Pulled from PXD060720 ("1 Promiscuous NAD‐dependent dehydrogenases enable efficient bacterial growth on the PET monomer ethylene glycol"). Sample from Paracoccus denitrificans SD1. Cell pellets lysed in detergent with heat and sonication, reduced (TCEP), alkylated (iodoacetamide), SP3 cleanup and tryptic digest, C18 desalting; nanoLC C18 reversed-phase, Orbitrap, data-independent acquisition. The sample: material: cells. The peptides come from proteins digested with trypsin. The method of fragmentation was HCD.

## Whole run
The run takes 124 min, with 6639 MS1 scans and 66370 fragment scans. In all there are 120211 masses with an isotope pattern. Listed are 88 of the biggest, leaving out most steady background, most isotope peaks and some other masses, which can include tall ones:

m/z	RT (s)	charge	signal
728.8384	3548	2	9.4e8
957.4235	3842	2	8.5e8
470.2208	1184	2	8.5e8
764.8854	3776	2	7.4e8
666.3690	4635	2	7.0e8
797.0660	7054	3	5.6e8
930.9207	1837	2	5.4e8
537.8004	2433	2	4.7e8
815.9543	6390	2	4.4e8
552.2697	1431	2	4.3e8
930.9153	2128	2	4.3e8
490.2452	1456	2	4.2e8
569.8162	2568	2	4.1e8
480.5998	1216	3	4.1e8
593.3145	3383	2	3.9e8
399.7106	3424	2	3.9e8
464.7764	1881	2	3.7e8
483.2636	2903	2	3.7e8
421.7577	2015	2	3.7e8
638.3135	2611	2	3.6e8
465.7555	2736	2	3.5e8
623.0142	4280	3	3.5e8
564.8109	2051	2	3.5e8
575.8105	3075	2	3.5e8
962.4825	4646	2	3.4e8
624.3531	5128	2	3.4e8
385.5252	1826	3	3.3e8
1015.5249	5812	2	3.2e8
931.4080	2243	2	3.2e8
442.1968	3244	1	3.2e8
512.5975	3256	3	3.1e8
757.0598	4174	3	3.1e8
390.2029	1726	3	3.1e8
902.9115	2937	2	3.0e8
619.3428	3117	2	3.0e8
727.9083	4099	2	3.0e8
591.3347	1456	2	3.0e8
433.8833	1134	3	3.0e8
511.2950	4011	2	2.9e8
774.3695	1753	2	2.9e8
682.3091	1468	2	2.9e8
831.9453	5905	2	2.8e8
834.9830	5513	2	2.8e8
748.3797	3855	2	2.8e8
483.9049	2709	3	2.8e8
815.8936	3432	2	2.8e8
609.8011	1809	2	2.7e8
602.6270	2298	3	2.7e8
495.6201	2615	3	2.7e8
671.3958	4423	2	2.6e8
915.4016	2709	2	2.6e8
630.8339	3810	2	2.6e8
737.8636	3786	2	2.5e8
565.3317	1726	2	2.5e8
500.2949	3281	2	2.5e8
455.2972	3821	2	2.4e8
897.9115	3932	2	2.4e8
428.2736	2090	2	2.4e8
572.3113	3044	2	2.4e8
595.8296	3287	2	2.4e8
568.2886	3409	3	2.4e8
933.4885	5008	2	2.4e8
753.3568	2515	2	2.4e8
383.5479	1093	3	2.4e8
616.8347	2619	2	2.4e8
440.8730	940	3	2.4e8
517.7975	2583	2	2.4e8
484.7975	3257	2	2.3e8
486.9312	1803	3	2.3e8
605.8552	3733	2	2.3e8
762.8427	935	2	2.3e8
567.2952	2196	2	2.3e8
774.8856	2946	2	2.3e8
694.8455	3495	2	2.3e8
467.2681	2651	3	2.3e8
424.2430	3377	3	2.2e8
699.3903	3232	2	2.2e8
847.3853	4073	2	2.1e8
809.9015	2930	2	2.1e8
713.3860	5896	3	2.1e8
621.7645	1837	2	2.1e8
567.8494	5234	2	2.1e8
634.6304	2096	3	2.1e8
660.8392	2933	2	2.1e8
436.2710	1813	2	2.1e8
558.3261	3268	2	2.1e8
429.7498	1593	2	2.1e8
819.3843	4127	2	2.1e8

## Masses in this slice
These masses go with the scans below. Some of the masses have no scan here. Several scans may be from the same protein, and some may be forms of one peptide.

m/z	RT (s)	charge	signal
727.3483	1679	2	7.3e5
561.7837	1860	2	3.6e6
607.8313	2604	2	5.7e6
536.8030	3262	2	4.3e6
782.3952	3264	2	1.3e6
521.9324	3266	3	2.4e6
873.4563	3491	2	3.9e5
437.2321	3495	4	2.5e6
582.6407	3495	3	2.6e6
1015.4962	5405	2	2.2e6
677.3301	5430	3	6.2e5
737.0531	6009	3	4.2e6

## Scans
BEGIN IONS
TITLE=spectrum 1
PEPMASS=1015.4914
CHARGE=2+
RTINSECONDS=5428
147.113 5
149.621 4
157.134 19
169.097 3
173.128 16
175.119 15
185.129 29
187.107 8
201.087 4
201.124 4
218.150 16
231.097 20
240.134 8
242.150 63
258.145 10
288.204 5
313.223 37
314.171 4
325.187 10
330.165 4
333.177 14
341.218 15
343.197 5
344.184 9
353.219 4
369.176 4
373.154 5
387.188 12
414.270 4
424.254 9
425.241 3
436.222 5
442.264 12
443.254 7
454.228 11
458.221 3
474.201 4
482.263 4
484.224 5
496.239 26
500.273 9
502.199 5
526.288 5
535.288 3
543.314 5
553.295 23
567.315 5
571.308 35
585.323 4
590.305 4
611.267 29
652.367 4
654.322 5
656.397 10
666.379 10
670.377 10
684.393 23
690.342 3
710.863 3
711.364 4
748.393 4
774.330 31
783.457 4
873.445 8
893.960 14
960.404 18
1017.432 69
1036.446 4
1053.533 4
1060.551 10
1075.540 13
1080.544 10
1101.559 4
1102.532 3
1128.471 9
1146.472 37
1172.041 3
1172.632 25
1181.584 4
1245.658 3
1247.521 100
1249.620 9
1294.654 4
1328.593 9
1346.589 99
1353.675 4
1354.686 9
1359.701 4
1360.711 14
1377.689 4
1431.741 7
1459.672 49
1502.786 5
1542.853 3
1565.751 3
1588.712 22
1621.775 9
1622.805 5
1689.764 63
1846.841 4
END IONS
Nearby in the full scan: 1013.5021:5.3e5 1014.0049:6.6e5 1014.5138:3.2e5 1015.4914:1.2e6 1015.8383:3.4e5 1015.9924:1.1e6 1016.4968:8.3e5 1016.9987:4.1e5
Peak labels: 147.113 [y1], 218.150 [y2], 333.177 [y3], 496.239 [y4], 611.267 [y5], 774.330 [y6], 960.404 [y7], 1017.432 [y8], 1146.472 [y9], 1247.521 [y10], 1346.589 [y11], 1459.672 [y12], 1588.712 [y13], 1689.764 [y14], 185.129 [b2], 242.150 [b3], 341.218 [b4], 442.264 [b5], 571.308 [b6], 684.393 [b7], 783.457 [b8], 201.124 [y2-17], 1128.471 [y9-18], 424.254 [b5-18], 553.295 [b6-18], 666.379 [b7-18], 157.134 [a2], 313.223 [a4], 414.270 [a5], 543.314 [a6], 656.397 [a7], 231.097 [int(TE)], 240.134 [int(GVT-18)], 258.145 [int(GVT)], 330.165 [int(VTE)], 344.184 [int(TEI)], 387.188 [int(GVTE)], 474.201 [int(TEGW)]
Peptide: ALGVTEIVTEGWYDYDAK, probability 0.99
Protein: D-alanine--D-alanine ligase (ddl, A1BAL0)

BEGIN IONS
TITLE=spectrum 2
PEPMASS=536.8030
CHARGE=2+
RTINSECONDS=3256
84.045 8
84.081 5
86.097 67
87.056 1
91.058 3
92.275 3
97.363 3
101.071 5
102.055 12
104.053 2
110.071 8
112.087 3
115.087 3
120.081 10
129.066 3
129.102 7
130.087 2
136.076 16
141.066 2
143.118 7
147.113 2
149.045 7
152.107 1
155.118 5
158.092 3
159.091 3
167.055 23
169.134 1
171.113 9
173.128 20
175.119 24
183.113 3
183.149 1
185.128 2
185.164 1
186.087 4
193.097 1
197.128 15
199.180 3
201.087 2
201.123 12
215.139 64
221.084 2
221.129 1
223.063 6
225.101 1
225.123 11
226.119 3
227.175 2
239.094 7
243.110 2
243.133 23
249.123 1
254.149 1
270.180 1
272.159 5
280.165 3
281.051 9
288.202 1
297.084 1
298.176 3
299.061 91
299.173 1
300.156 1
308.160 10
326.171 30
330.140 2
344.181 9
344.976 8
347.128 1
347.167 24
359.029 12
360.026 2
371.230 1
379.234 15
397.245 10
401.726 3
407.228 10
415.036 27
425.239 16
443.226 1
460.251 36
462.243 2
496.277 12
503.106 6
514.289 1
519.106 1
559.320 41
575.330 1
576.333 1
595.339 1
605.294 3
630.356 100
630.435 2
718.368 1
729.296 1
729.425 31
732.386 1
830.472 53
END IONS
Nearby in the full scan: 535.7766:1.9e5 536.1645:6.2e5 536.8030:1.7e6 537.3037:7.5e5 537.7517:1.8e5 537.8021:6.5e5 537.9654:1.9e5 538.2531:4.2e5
Peak labels: 175.119 [y1], 347.167 [y3], 460.251 [y4], 559.320 [y5], 280.165 [y5^2], 630.356 [y6], 729.425 [y7], 830.472 [y8], 243.133 [b2], 344.181 [b3], 514.289 [b5], 158.092 [y1-17], 330.140 [y3-17], 443.226 [y4-17], 407.228 [y8-17^2], 225.123 [b2-18], 326.171 [b3-18], 425.239 [b4-18], 496.277 [b5-18], 102.055 [a1], 215.139 [a2], 143.118 [int(VA-28)], 171.113 [int(VA)], 173.128 [int(TV-28)], 183.113 [int(TV-18)], 201.123 [int(TV)], 254.149 [int(TVA-18)], 270.180 [int(VAV)], 272.159 [int(TVA)], 371.230 [int(TVAV)], 84.045 [imm E-18], 86.097 [imm L/I], 112.087 [imm R-17]
Peptide: ELTVAVLGDR, probability 0.99
Protein: D-alanine--D-alanine ligase (ddl, A1BAL0)

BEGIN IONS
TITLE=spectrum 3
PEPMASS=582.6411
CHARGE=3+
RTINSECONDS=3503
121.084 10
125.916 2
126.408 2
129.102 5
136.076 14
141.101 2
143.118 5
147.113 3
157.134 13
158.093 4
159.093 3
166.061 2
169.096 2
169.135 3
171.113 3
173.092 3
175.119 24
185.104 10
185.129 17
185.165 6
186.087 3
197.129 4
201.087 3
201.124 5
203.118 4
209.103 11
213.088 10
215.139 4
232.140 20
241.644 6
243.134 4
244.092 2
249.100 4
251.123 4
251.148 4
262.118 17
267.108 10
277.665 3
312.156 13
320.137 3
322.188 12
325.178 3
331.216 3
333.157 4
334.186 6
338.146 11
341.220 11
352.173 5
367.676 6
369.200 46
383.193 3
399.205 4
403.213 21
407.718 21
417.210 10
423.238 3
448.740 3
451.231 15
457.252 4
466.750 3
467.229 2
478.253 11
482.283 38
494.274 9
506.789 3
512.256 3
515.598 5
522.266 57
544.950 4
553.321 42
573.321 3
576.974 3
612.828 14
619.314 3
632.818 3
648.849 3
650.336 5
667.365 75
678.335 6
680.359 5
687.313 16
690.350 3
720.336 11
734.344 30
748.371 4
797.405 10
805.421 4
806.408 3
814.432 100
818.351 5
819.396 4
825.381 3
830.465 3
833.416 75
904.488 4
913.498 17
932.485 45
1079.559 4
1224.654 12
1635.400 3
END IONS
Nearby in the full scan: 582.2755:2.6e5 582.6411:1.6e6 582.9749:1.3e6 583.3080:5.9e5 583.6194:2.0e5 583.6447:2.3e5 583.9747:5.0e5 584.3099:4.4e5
Peak labels: 175.119 [y1], 232.140 [y2], 369.200 [y3], 185.104 [y3^2], 482.283 [y4], 241.644 [y4^2], 553.321 [y5], 667.365 [y6], 334.186 [y6^2], 814.432 [y7], 407.718 [y7^2], 913.498 [y8], 457.252 [y8^2], 506.789 [y9^2], 1224.654 [y11], 612.828 [y11^2], 478.253 [y13^3], 544.950 [y15^3], 185.129 [b2], 451.231 [b4], 522.266 [b5], 619.314 [b6], 734.344 [b7], 367.676 [b7^2], 833.416 [b8], 417.210 [b8^2], 932.485 [b9], 466.750 [b9^2], 1079.559 [b10], 632.818 [b12^2], 158.093 [y1-17], 352.173 [y3-17], 650.336 [y6-17], 797.405 [y7-17], 399.205 [y7-17^2], 448.740 [y8-17^2], 680.359 [b13-18^2], 157.134 [a2], 423.238 [a4], 494.274 [a5], 805.421 [a8], 904.488 [a9], 576.974 [parent-17^3], 141.101 [int(AP-28)], 169.096 [int(AP)], 173.092 [int(AE-28)], 186.087 [int(NA)], 201.087 [int(AE)], 209.103 [int(HA)], 213.088 [int(PD)], 249.100 [int(EH-18)], 251.148 [int(LH)], 262.118 [int(FN)], 267.108 [int(EH)], 312.156 [int(PDV)], 320.137 [int(AEH-18)], 322.188 [int(ALH)], 333.157 [int(FNA)], 338.146 [int(AEH)], 383.193 [int(APDV)]
Peptide: LAEHAPDVVFNALHGR, probability 0.98
Protein: D-alanine--D-alanine ligase (ddl, A1BAL0)

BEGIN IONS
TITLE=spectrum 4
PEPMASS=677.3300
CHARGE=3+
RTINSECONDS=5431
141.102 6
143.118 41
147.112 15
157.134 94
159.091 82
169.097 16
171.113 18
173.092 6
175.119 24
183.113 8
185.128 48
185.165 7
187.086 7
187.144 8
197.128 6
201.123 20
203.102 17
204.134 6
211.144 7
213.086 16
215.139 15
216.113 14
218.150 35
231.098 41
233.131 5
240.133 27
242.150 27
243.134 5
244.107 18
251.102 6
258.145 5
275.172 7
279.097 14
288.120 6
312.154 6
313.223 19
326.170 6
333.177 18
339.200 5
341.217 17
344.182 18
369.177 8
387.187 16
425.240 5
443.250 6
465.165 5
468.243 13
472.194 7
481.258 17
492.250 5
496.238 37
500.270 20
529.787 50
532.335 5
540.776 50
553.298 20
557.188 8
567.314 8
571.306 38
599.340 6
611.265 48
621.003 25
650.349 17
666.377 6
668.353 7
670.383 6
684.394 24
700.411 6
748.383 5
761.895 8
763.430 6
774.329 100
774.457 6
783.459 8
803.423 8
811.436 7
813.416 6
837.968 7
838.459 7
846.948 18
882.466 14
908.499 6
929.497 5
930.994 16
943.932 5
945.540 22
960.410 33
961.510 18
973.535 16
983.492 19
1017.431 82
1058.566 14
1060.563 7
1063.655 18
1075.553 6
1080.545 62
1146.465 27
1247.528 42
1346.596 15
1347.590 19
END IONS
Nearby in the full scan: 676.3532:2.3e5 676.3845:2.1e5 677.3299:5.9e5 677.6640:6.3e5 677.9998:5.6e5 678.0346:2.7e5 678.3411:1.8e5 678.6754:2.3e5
The same neutral mass as scan 1, at another charge and at about the same time. The peaks in common include scan 1's y4, y5, y6, y7, y8, y9, y10 and y11.
Peak labels: 147.112 [y1], 218.150 [y2], 333.177 [y3], 496.238 [y4], 611.265 [y5], 774.329 [y6], 960.410 [y7], 1017.431 [y8], 1146.465 [y9], 1247.528 [y10], 1346.596 [y11], 185.128 [b2], 242.150 [b3], 341.217 [b4], 571.306 [b6], 684.394 [b7], 783.459 [b8], 201.123 [y2-17], 472.194 [y7-17^2], 553.298 [b6-18], 666.377 [b7-18], 157.134 [a2], 313.223 [a4], 143.118 [int(LG-28)], 171.113 [int(LG)], 203.102 [int(TE-28)], 213.086 [int(TE-18)], 215.139 [int(EI-28)], 216.113 [int(GW-28)], 231.098 [int(TE)], 240.133 [int(GVT-18)], 243.134 [int(EI)], 244.107 [int(GW)], 251.102 [int(YD-28)], 258.145 [int(GVT)], 279.097 [int(YD)], 288.120 [int(TEG)], 326.170 [int(TEI-18)], 344.182 [int(TEI)], 387.187 [int(GVTE)], 443.250 [int(VTEI)], 465.165 [int(DYDA)], 557.188 [int(YDYD)], 159.091 [imm W], 1347.590 [y11 isotope]
Peptide: ALGVTEIVTEGWYDYDAK, probability 0.99
Protein: D-alanine--D-alanine ligase (ddl, A1BAL0)

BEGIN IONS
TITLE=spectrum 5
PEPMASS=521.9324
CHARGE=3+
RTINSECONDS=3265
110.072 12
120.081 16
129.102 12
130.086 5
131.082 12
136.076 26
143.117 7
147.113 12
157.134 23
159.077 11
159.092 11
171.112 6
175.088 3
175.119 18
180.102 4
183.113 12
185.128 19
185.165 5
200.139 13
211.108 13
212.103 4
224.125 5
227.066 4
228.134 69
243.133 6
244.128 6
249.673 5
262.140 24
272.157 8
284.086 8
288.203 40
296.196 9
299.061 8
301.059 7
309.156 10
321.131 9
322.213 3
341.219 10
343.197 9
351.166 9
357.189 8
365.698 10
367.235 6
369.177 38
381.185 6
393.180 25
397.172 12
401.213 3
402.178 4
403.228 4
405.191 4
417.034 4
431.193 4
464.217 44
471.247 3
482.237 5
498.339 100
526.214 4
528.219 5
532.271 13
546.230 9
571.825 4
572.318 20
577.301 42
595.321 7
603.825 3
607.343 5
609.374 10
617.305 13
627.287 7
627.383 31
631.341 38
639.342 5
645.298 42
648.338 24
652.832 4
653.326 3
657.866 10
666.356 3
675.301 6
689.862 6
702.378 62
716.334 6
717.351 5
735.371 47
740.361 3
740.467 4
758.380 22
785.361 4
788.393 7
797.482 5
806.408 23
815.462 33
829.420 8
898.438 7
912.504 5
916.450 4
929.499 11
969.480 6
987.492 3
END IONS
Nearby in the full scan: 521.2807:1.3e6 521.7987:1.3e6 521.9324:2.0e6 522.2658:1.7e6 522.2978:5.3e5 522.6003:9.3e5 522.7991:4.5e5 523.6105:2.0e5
Peak labels: 147.113 [y1], 262.140 [y2], 393.180 [y3], 464.217 [y4], 577.301 [y5], 648.338 [y6], 735.371 [y7], 806.408 [y8], 402.178 [b3], 546.230 [b5], 645.298 [b6], 758.380 [b7], 829.420 [b8], 916.450 [b9], 987.492 [b10], 129.102 [y1-18], 130.086 [y1-17], 244.128 [y2-18], 788.393 [y8-18], 528.219 [b5-18], 627.287 [b6-18], 898.438 [b9-18], 969.480 [b10-18], 617.305 [a6], 343.197 [int(LASA)], 381.185 [int(HSGV)], 431.193 [int(LAMD)], 110.072 [imm H], 136.076 [imm Y]
Peptide: YTHSGVLASALAMDK, probability 0.99
Protein: D-alanine--D-alanine ligase (ddl, A1BAL0)
Probable co-eluting peptide: LNIAVEDLR, charge 2, m/z 521.80; its peaks: 175.119 [y1], 228.134 [b2], 288.203 [y2], 341.219 [b3], 403.228 [y3], 532.271 [y4], 631.341 [y5], 702.378 [y6], 815.462 [y7], 929.499 [y8]

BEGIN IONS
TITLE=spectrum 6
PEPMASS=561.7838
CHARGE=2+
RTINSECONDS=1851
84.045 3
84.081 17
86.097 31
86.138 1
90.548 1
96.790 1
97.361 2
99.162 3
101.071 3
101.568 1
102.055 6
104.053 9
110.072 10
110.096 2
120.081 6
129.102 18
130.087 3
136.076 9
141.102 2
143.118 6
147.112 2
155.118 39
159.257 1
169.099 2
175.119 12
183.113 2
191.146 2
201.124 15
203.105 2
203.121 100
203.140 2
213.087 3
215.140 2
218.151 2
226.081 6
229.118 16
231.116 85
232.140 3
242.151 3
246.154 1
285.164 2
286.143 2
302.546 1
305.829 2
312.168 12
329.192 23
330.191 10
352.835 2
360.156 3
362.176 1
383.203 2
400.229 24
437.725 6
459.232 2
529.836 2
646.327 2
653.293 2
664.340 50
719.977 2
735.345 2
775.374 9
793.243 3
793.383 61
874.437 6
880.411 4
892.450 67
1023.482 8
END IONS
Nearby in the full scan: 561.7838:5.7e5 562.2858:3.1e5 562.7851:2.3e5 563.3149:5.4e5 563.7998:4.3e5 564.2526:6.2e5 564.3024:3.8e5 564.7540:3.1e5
Peak labels: 175.119 [y1], 232.140 [y2], 329.192 [y3], 400.229 [y4], 664.340 [y6], 793.383 [y7], 892.450 [y8], 1023.482 [y9], 231.116 [b2], 459.232 [b4], 312.168 [y3-17], 383.203 [y4-17], 646.327 [y6-18], 775.374 [y7-18], 874.437 [y8-18], 437.725 [y8-18^2], 203.121 [a2], 201.124 [int(VE-28)], 229.118 [int(VE)], 360.156 [int(MVE)], 84.045 [imm E-18], 102.055 [imm E], 104.053 [imm M], 136.076 [imm Y]
Peptide: VMVETYAPGR, probability 0.99
Protein: D-alanine--D-alanine ligase (ddl, A1BAL0)

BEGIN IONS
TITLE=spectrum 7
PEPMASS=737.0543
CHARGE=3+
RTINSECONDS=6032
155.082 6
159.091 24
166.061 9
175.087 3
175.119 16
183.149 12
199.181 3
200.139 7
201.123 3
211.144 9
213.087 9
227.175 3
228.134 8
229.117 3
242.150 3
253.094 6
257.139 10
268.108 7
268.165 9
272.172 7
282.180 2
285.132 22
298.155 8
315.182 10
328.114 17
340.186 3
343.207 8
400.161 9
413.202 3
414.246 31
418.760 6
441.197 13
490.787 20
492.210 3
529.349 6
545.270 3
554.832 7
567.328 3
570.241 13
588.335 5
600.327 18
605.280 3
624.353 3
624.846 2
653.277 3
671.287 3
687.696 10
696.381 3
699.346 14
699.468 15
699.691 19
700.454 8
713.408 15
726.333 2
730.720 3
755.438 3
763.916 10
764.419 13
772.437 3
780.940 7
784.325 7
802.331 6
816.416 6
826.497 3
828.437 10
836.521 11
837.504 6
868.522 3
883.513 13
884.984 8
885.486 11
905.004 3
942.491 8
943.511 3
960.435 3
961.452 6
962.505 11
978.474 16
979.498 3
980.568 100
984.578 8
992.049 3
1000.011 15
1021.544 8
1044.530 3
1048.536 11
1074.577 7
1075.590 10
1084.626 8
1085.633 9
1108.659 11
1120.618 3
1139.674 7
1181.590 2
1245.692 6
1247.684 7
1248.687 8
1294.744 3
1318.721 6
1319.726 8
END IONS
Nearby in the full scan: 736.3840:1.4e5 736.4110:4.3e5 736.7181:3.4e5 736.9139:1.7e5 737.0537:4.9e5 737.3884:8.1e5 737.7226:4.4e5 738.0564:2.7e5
Peak labels: 175.119 [y1], 414.246 [y4], 600.327 [y5], 713.408 [y6], 826.497 [y7], 883.513 [y8], 980.568 [y9], 490.787 [y9^2], 1108.659 [y10], 554.832 [y10^2], 1294.744 [y11], 763.916 [y13^2], 828.437 [y14^2], 884.984 [y15^2], 942.491 [y16^2], 1000.011 [y17^2], 1048.536 [y18^2], 211.144 [b2], 441.197 [b4], 696.381 [y6-17], 183.149 [a2], 413.202 [a4], 155.082 [int(PG)], 199.181 [int(LL-28)], 201.123 [int(DL-28)], 213.087 [int(PD)], 227.175 [int(LL)], 229.117 [int(DL)], 268.165 [int(PGL)], 315.182 [int(WK)], 328.114 [int(PDD)], 567.328 [int(PGLLW)], 570.241 [int(PDDLE)], 671.287 [int(PDDLET)], 159.091 [imm W], 764.419 [y13^2 isotope], 885.486 [y15^2 isotope]
Peptide: LPDDLETMWKPGLLWPAAR, probability 0.99
Protein: SGNH/GDSL hydrolase family protein (Pden_0313, A1AYT3)
Probable co-eluting peptide: FHDTFGALAYTFHGIAIGLR, charge 3, m/z 736.38; its peaks: 285.132 [b2], 400.161 [b3], 529.349 [y5], 1084.626 [y10], 1247.684 [y11], 1318.721 [y12]

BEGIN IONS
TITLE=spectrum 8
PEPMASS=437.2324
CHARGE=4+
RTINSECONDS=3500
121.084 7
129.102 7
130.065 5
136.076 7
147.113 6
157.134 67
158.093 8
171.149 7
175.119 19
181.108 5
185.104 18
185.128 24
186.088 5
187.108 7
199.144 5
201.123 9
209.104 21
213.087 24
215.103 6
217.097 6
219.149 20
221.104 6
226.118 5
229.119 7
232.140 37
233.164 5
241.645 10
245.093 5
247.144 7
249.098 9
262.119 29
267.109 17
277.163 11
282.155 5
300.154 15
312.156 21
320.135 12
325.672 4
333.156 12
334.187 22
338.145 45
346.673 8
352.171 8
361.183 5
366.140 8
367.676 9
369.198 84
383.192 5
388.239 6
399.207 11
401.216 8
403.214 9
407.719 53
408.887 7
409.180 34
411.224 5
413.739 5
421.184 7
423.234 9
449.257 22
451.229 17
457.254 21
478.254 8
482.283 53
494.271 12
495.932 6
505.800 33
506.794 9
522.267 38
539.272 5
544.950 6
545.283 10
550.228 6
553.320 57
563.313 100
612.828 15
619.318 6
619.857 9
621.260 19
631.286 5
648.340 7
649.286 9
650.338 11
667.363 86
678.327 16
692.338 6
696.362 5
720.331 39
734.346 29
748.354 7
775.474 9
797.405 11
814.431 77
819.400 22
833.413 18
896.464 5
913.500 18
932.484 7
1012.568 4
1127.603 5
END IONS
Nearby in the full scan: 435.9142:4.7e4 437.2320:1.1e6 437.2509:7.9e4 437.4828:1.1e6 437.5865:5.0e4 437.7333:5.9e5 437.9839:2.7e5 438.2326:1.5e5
Same neutral mass as scan 3, in a different charge state and at about the same time. The peaks in common include that scan's y6^2, y7, y7^2, y8, y8^2, y11^2, y13^3 and y15^3.
Peak labels: 175.119 [y1], 232.140 [y2], 369.198 [y3], 185.104 [y3^2], 482.283 [y4], 241.645 [y4^2], 553.320 [y5], 277.163 [y5^2], 667.363 [y6], 334.187 [y6^2], 814.431 [y7], 407.719 [y7^2], 913.500 [y8], 457.254 [y8^2], 1012.568 [y9], 1127.603 [y10], 612.828 [y11^2], 408.887 [y11^3], 648.340 [y12^2], 478.254 [y13^3], 544.950 [y15^3], 185.128 [b2], 451.229 [b4], 226.118 [b4^2], 522.267 [b5], 619.318 [b6], 734.346 [b7], 367.676 [b7^2], 833.413 [b8], 932.484 [b9], 158.093 [y1-17], 352.171 [y3-17], 650.338 [y6-17], 325.672 [y6-17^2], 797.405 [y7-17], 399.207 [y7-17^2], 157.134 [a2], 423.234 [a4], 494.271 [a5], 171.149 [int(VV-28)], 181.108 [int(HA-28)], 186.088 [int(NA)], 187.108 [int(DV-28)], 199.144 [int(VV)], 209.104 [int(HA)], 213.087 [int(PD)], 215.103 [int(DV)], 219.149 [int(VF-28)], 247.144 [int(VF)], 249.098 [int(EH-18)], 262.119 [int(FN)], 267.109 [int(EH)], 312.156 [int(PDV)], 320.135 [int(AEH-18)], 333.156 [int(FNA)], 338.145 [int(AEH)], 383.192 [int(APDV)], 409.180 [int(AEHA)], 411.224 [int(PDVV)], 421.184 [int(HAPD)], 545.283 [y15^3 isotope]
Peptide: LAEHAPDVVFNALHGR, probability 0.99
Protein: D-alanine--D-alanine ligase (ddl, A1BAL0)

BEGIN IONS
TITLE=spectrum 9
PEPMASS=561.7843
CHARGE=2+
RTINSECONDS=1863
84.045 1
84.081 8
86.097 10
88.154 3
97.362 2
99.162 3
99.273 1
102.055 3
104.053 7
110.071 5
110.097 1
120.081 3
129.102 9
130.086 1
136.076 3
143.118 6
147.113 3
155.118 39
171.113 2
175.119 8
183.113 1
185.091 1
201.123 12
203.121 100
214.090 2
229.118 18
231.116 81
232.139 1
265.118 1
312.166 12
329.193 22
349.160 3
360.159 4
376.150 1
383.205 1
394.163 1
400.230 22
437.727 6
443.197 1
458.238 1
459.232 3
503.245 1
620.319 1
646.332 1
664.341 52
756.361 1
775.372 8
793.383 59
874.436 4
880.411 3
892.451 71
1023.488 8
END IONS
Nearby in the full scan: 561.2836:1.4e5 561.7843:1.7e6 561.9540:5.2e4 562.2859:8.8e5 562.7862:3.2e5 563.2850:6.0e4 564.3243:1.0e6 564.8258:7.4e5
Same precursor as scan 6 and at about the same time. Shared peaks include that scan's y1, y2, y3, y4, y6, y7, y8 and y9.
Peak labels: 175.119 [y1], 232.139 [y2], 329.193 [y3], 400.230 [y4], 664.341 [y6], 793.383 [y7], 892.451 [y8], 1023.488 [y9], 231.116 [b2], 312.166 [y3-17], 383.205 [y4-17], 646.332 [y6-18], 775.372 [y7-18], 874.436 [y8-18], 437.727 [y8-18^2], 503.245 [y9-18^2], 203.121 [a2], 201.123 [int(VE-28)], 229.118 [int(VE)], 265.118 [int(TY)], 360.159 [int(MVE)], 376.150 [int(ETY-18)], 394.163 [int(ETY)], 84.045 [imm E-18], 102.055 [imm E], 104.053 [imm M], 136.076 [imm Y]
Peptide: VMVETYAPGR, probability 0.99
Protein: D-alanine--D-alanine ligase (ddl, A1BAL0)

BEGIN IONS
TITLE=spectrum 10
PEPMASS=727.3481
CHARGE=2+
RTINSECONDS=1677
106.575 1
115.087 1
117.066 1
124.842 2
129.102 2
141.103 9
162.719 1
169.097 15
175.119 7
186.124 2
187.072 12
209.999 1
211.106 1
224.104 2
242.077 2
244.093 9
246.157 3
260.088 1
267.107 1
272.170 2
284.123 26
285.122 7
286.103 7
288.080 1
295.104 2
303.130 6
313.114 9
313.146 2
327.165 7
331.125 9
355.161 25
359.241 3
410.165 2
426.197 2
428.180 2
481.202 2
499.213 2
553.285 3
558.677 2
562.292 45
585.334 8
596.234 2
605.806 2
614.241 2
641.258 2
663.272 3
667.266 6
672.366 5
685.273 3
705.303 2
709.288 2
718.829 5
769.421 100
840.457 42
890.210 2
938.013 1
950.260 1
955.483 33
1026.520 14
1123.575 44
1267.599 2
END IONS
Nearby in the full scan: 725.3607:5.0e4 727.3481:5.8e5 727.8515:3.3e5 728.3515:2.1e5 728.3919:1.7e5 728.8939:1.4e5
Peak labels: 175.119 [y1], 246.157 [y2], 359.241 [y3], 585.334 [y5], 672.366 [y6], 769.421 [y7], 840.457 [y8], 955.483 [y9], 1026.520 [y10], 1123.575 [y11], 562.292 [y11^2], 605.806 [y12^2], 187.072 [b2], 244.093 [b3], 331.125 [b4], 428.180 [b5], 499.213 [b6], 614.241 [b7], 685.273 [b8], 553.285 [y11-18^2], 313.114 [b4-18], 410.165 [b5-18], 481.202 [b6-18], 596.234 [b7-18], 667.266 [b8-18], 303.130 [a4], 718.829 [parent-17^2], 141.103 [int(PA-28)], 169.097 [int(PA)], 242.077 [int(DGS-18)], 260.088 [int(DGS)], 284.123 [int(PAD)], 355.161 [int(PADA)]
Peptide: ADGSPADAPSPELAR, probability 0.99
Protein: SGNH/GDSL hydrolase family protein (Pden_0313, A1AYT3)

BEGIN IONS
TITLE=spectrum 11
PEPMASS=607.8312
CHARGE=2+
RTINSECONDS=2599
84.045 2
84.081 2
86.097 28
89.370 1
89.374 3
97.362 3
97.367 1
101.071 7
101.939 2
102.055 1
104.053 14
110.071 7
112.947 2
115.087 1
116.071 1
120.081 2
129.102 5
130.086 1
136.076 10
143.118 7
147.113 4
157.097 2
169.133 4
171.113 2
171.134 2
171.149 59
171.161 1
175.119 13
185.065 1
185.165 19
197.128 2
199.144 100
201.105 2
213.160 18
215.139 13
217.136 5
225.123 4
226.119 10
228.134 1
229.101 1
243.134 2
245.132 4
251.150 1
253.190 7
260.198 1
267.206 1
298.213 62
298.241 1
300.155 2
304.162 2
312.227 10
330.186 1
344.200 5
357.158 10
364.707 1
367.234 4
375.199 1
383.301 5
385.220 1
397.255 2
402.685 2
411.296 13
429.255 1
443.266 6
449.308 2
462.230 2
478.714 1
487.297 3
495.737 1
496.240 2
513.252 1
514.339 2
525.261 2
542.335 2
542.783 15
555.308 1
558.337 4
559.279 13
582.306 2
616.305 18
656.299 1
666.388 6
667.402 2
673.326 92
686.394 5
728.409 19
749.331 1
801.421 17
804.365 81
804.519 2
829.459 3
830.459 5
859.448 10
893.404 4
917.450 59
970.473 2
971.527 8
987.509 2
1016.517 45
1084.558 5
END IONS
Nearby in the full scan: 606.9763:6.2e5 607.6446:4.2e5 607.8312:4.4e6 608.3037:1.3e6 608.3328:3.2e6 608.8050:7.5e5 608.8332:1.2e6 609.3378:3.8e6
Peak labels: 175.119 [y1], 304.162 [y2], 375.199 [y3], 462.230 [y4], 559.279 [y5], 616.305 [y6], 673.326 [y7], 804.365 [y8], 402.685 [y8^2], 917.450 [y9], 1016.517 [y10], 199.144 [b2], 298.213 [b3], 411.296 [b4], 542.335 [b5], 656.299 [y7-17], 171.149 [a2], 383.301 [a4], 514.339 [a5], 185.165 [int(VL-28)], 213.160 [int(VL)], 217.136 [int(LM-28)], 245.132 [int(LM)], 312.227 [int(VVL)], 344.200 [int(VLM)], 443.266 [int(VVLM)], 84.045 [imm E-18], 86.097 [imm L/I], 102.055 [imm E], 104.053 [imm M]
Peptide: VVVLMGGPSAER, probability 0.99
Protein: D-alanine--D-alanine ligase (ddl, A1BAL0)
Probable co-eluting peptide: ELGIDQAALQR, charge 2, m/z 607.33; its peaks: 243.134 [b2], 300.155 [b3], 487.297 [y4], 558.337 [y5], 686.394 [y6], 801.421 [y7], 971.527 [y9]

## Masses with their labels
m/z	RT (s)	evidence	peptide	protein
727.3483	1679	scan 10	ADGSPADAPSPELAR	SGNH/GDSL hydrolase family protein (A1AYT3)
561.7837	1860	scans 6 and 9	VMVETYAPGR	ddl
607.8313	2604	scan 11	VVVLMGGPSAER	ddl
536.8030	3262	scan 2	ELTVAVLGDR	ddl
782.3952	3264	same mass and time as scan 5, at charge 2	YTHSGVLASALAMDK	ddl
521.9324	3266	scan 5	YTHSGVLASALAMDK	ddl
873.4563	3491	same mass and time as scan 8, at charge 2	LAEHAPDVVFNALHGR	ddl
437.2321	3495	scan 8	LAEHAPDVVFNALHGR	ddl
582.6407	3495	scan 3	LAEHAPDVVFNALHGR	ddl
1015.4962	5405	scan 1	ALGVTEIVTEGWYDYDAK	ddl
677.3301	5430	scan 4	ALGVTEIVTEGWYDYDAK	ddl
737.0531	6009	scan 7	LPDDLETMWKPGLLWPAAR	SGNH/GDSL hydrolase family protein (A1AYT3)

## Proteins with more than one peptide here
- Scans 1, 2, 3, 4, 5, 6, 8, 9 and 11: 6 peptides of D-alanine--D-alanine ligase (ddl, A1BAL0). These scans cover residues 16-27, 61-76, 94-108 and 177-214 of its 311 residues.
- Scans 7 and 10: 2 peptides of SGNH/GDSL hydrolase family protein (Pden_0313, A1AYT3). These scans cover residues 181-199 and 281-295 of its 313 residues.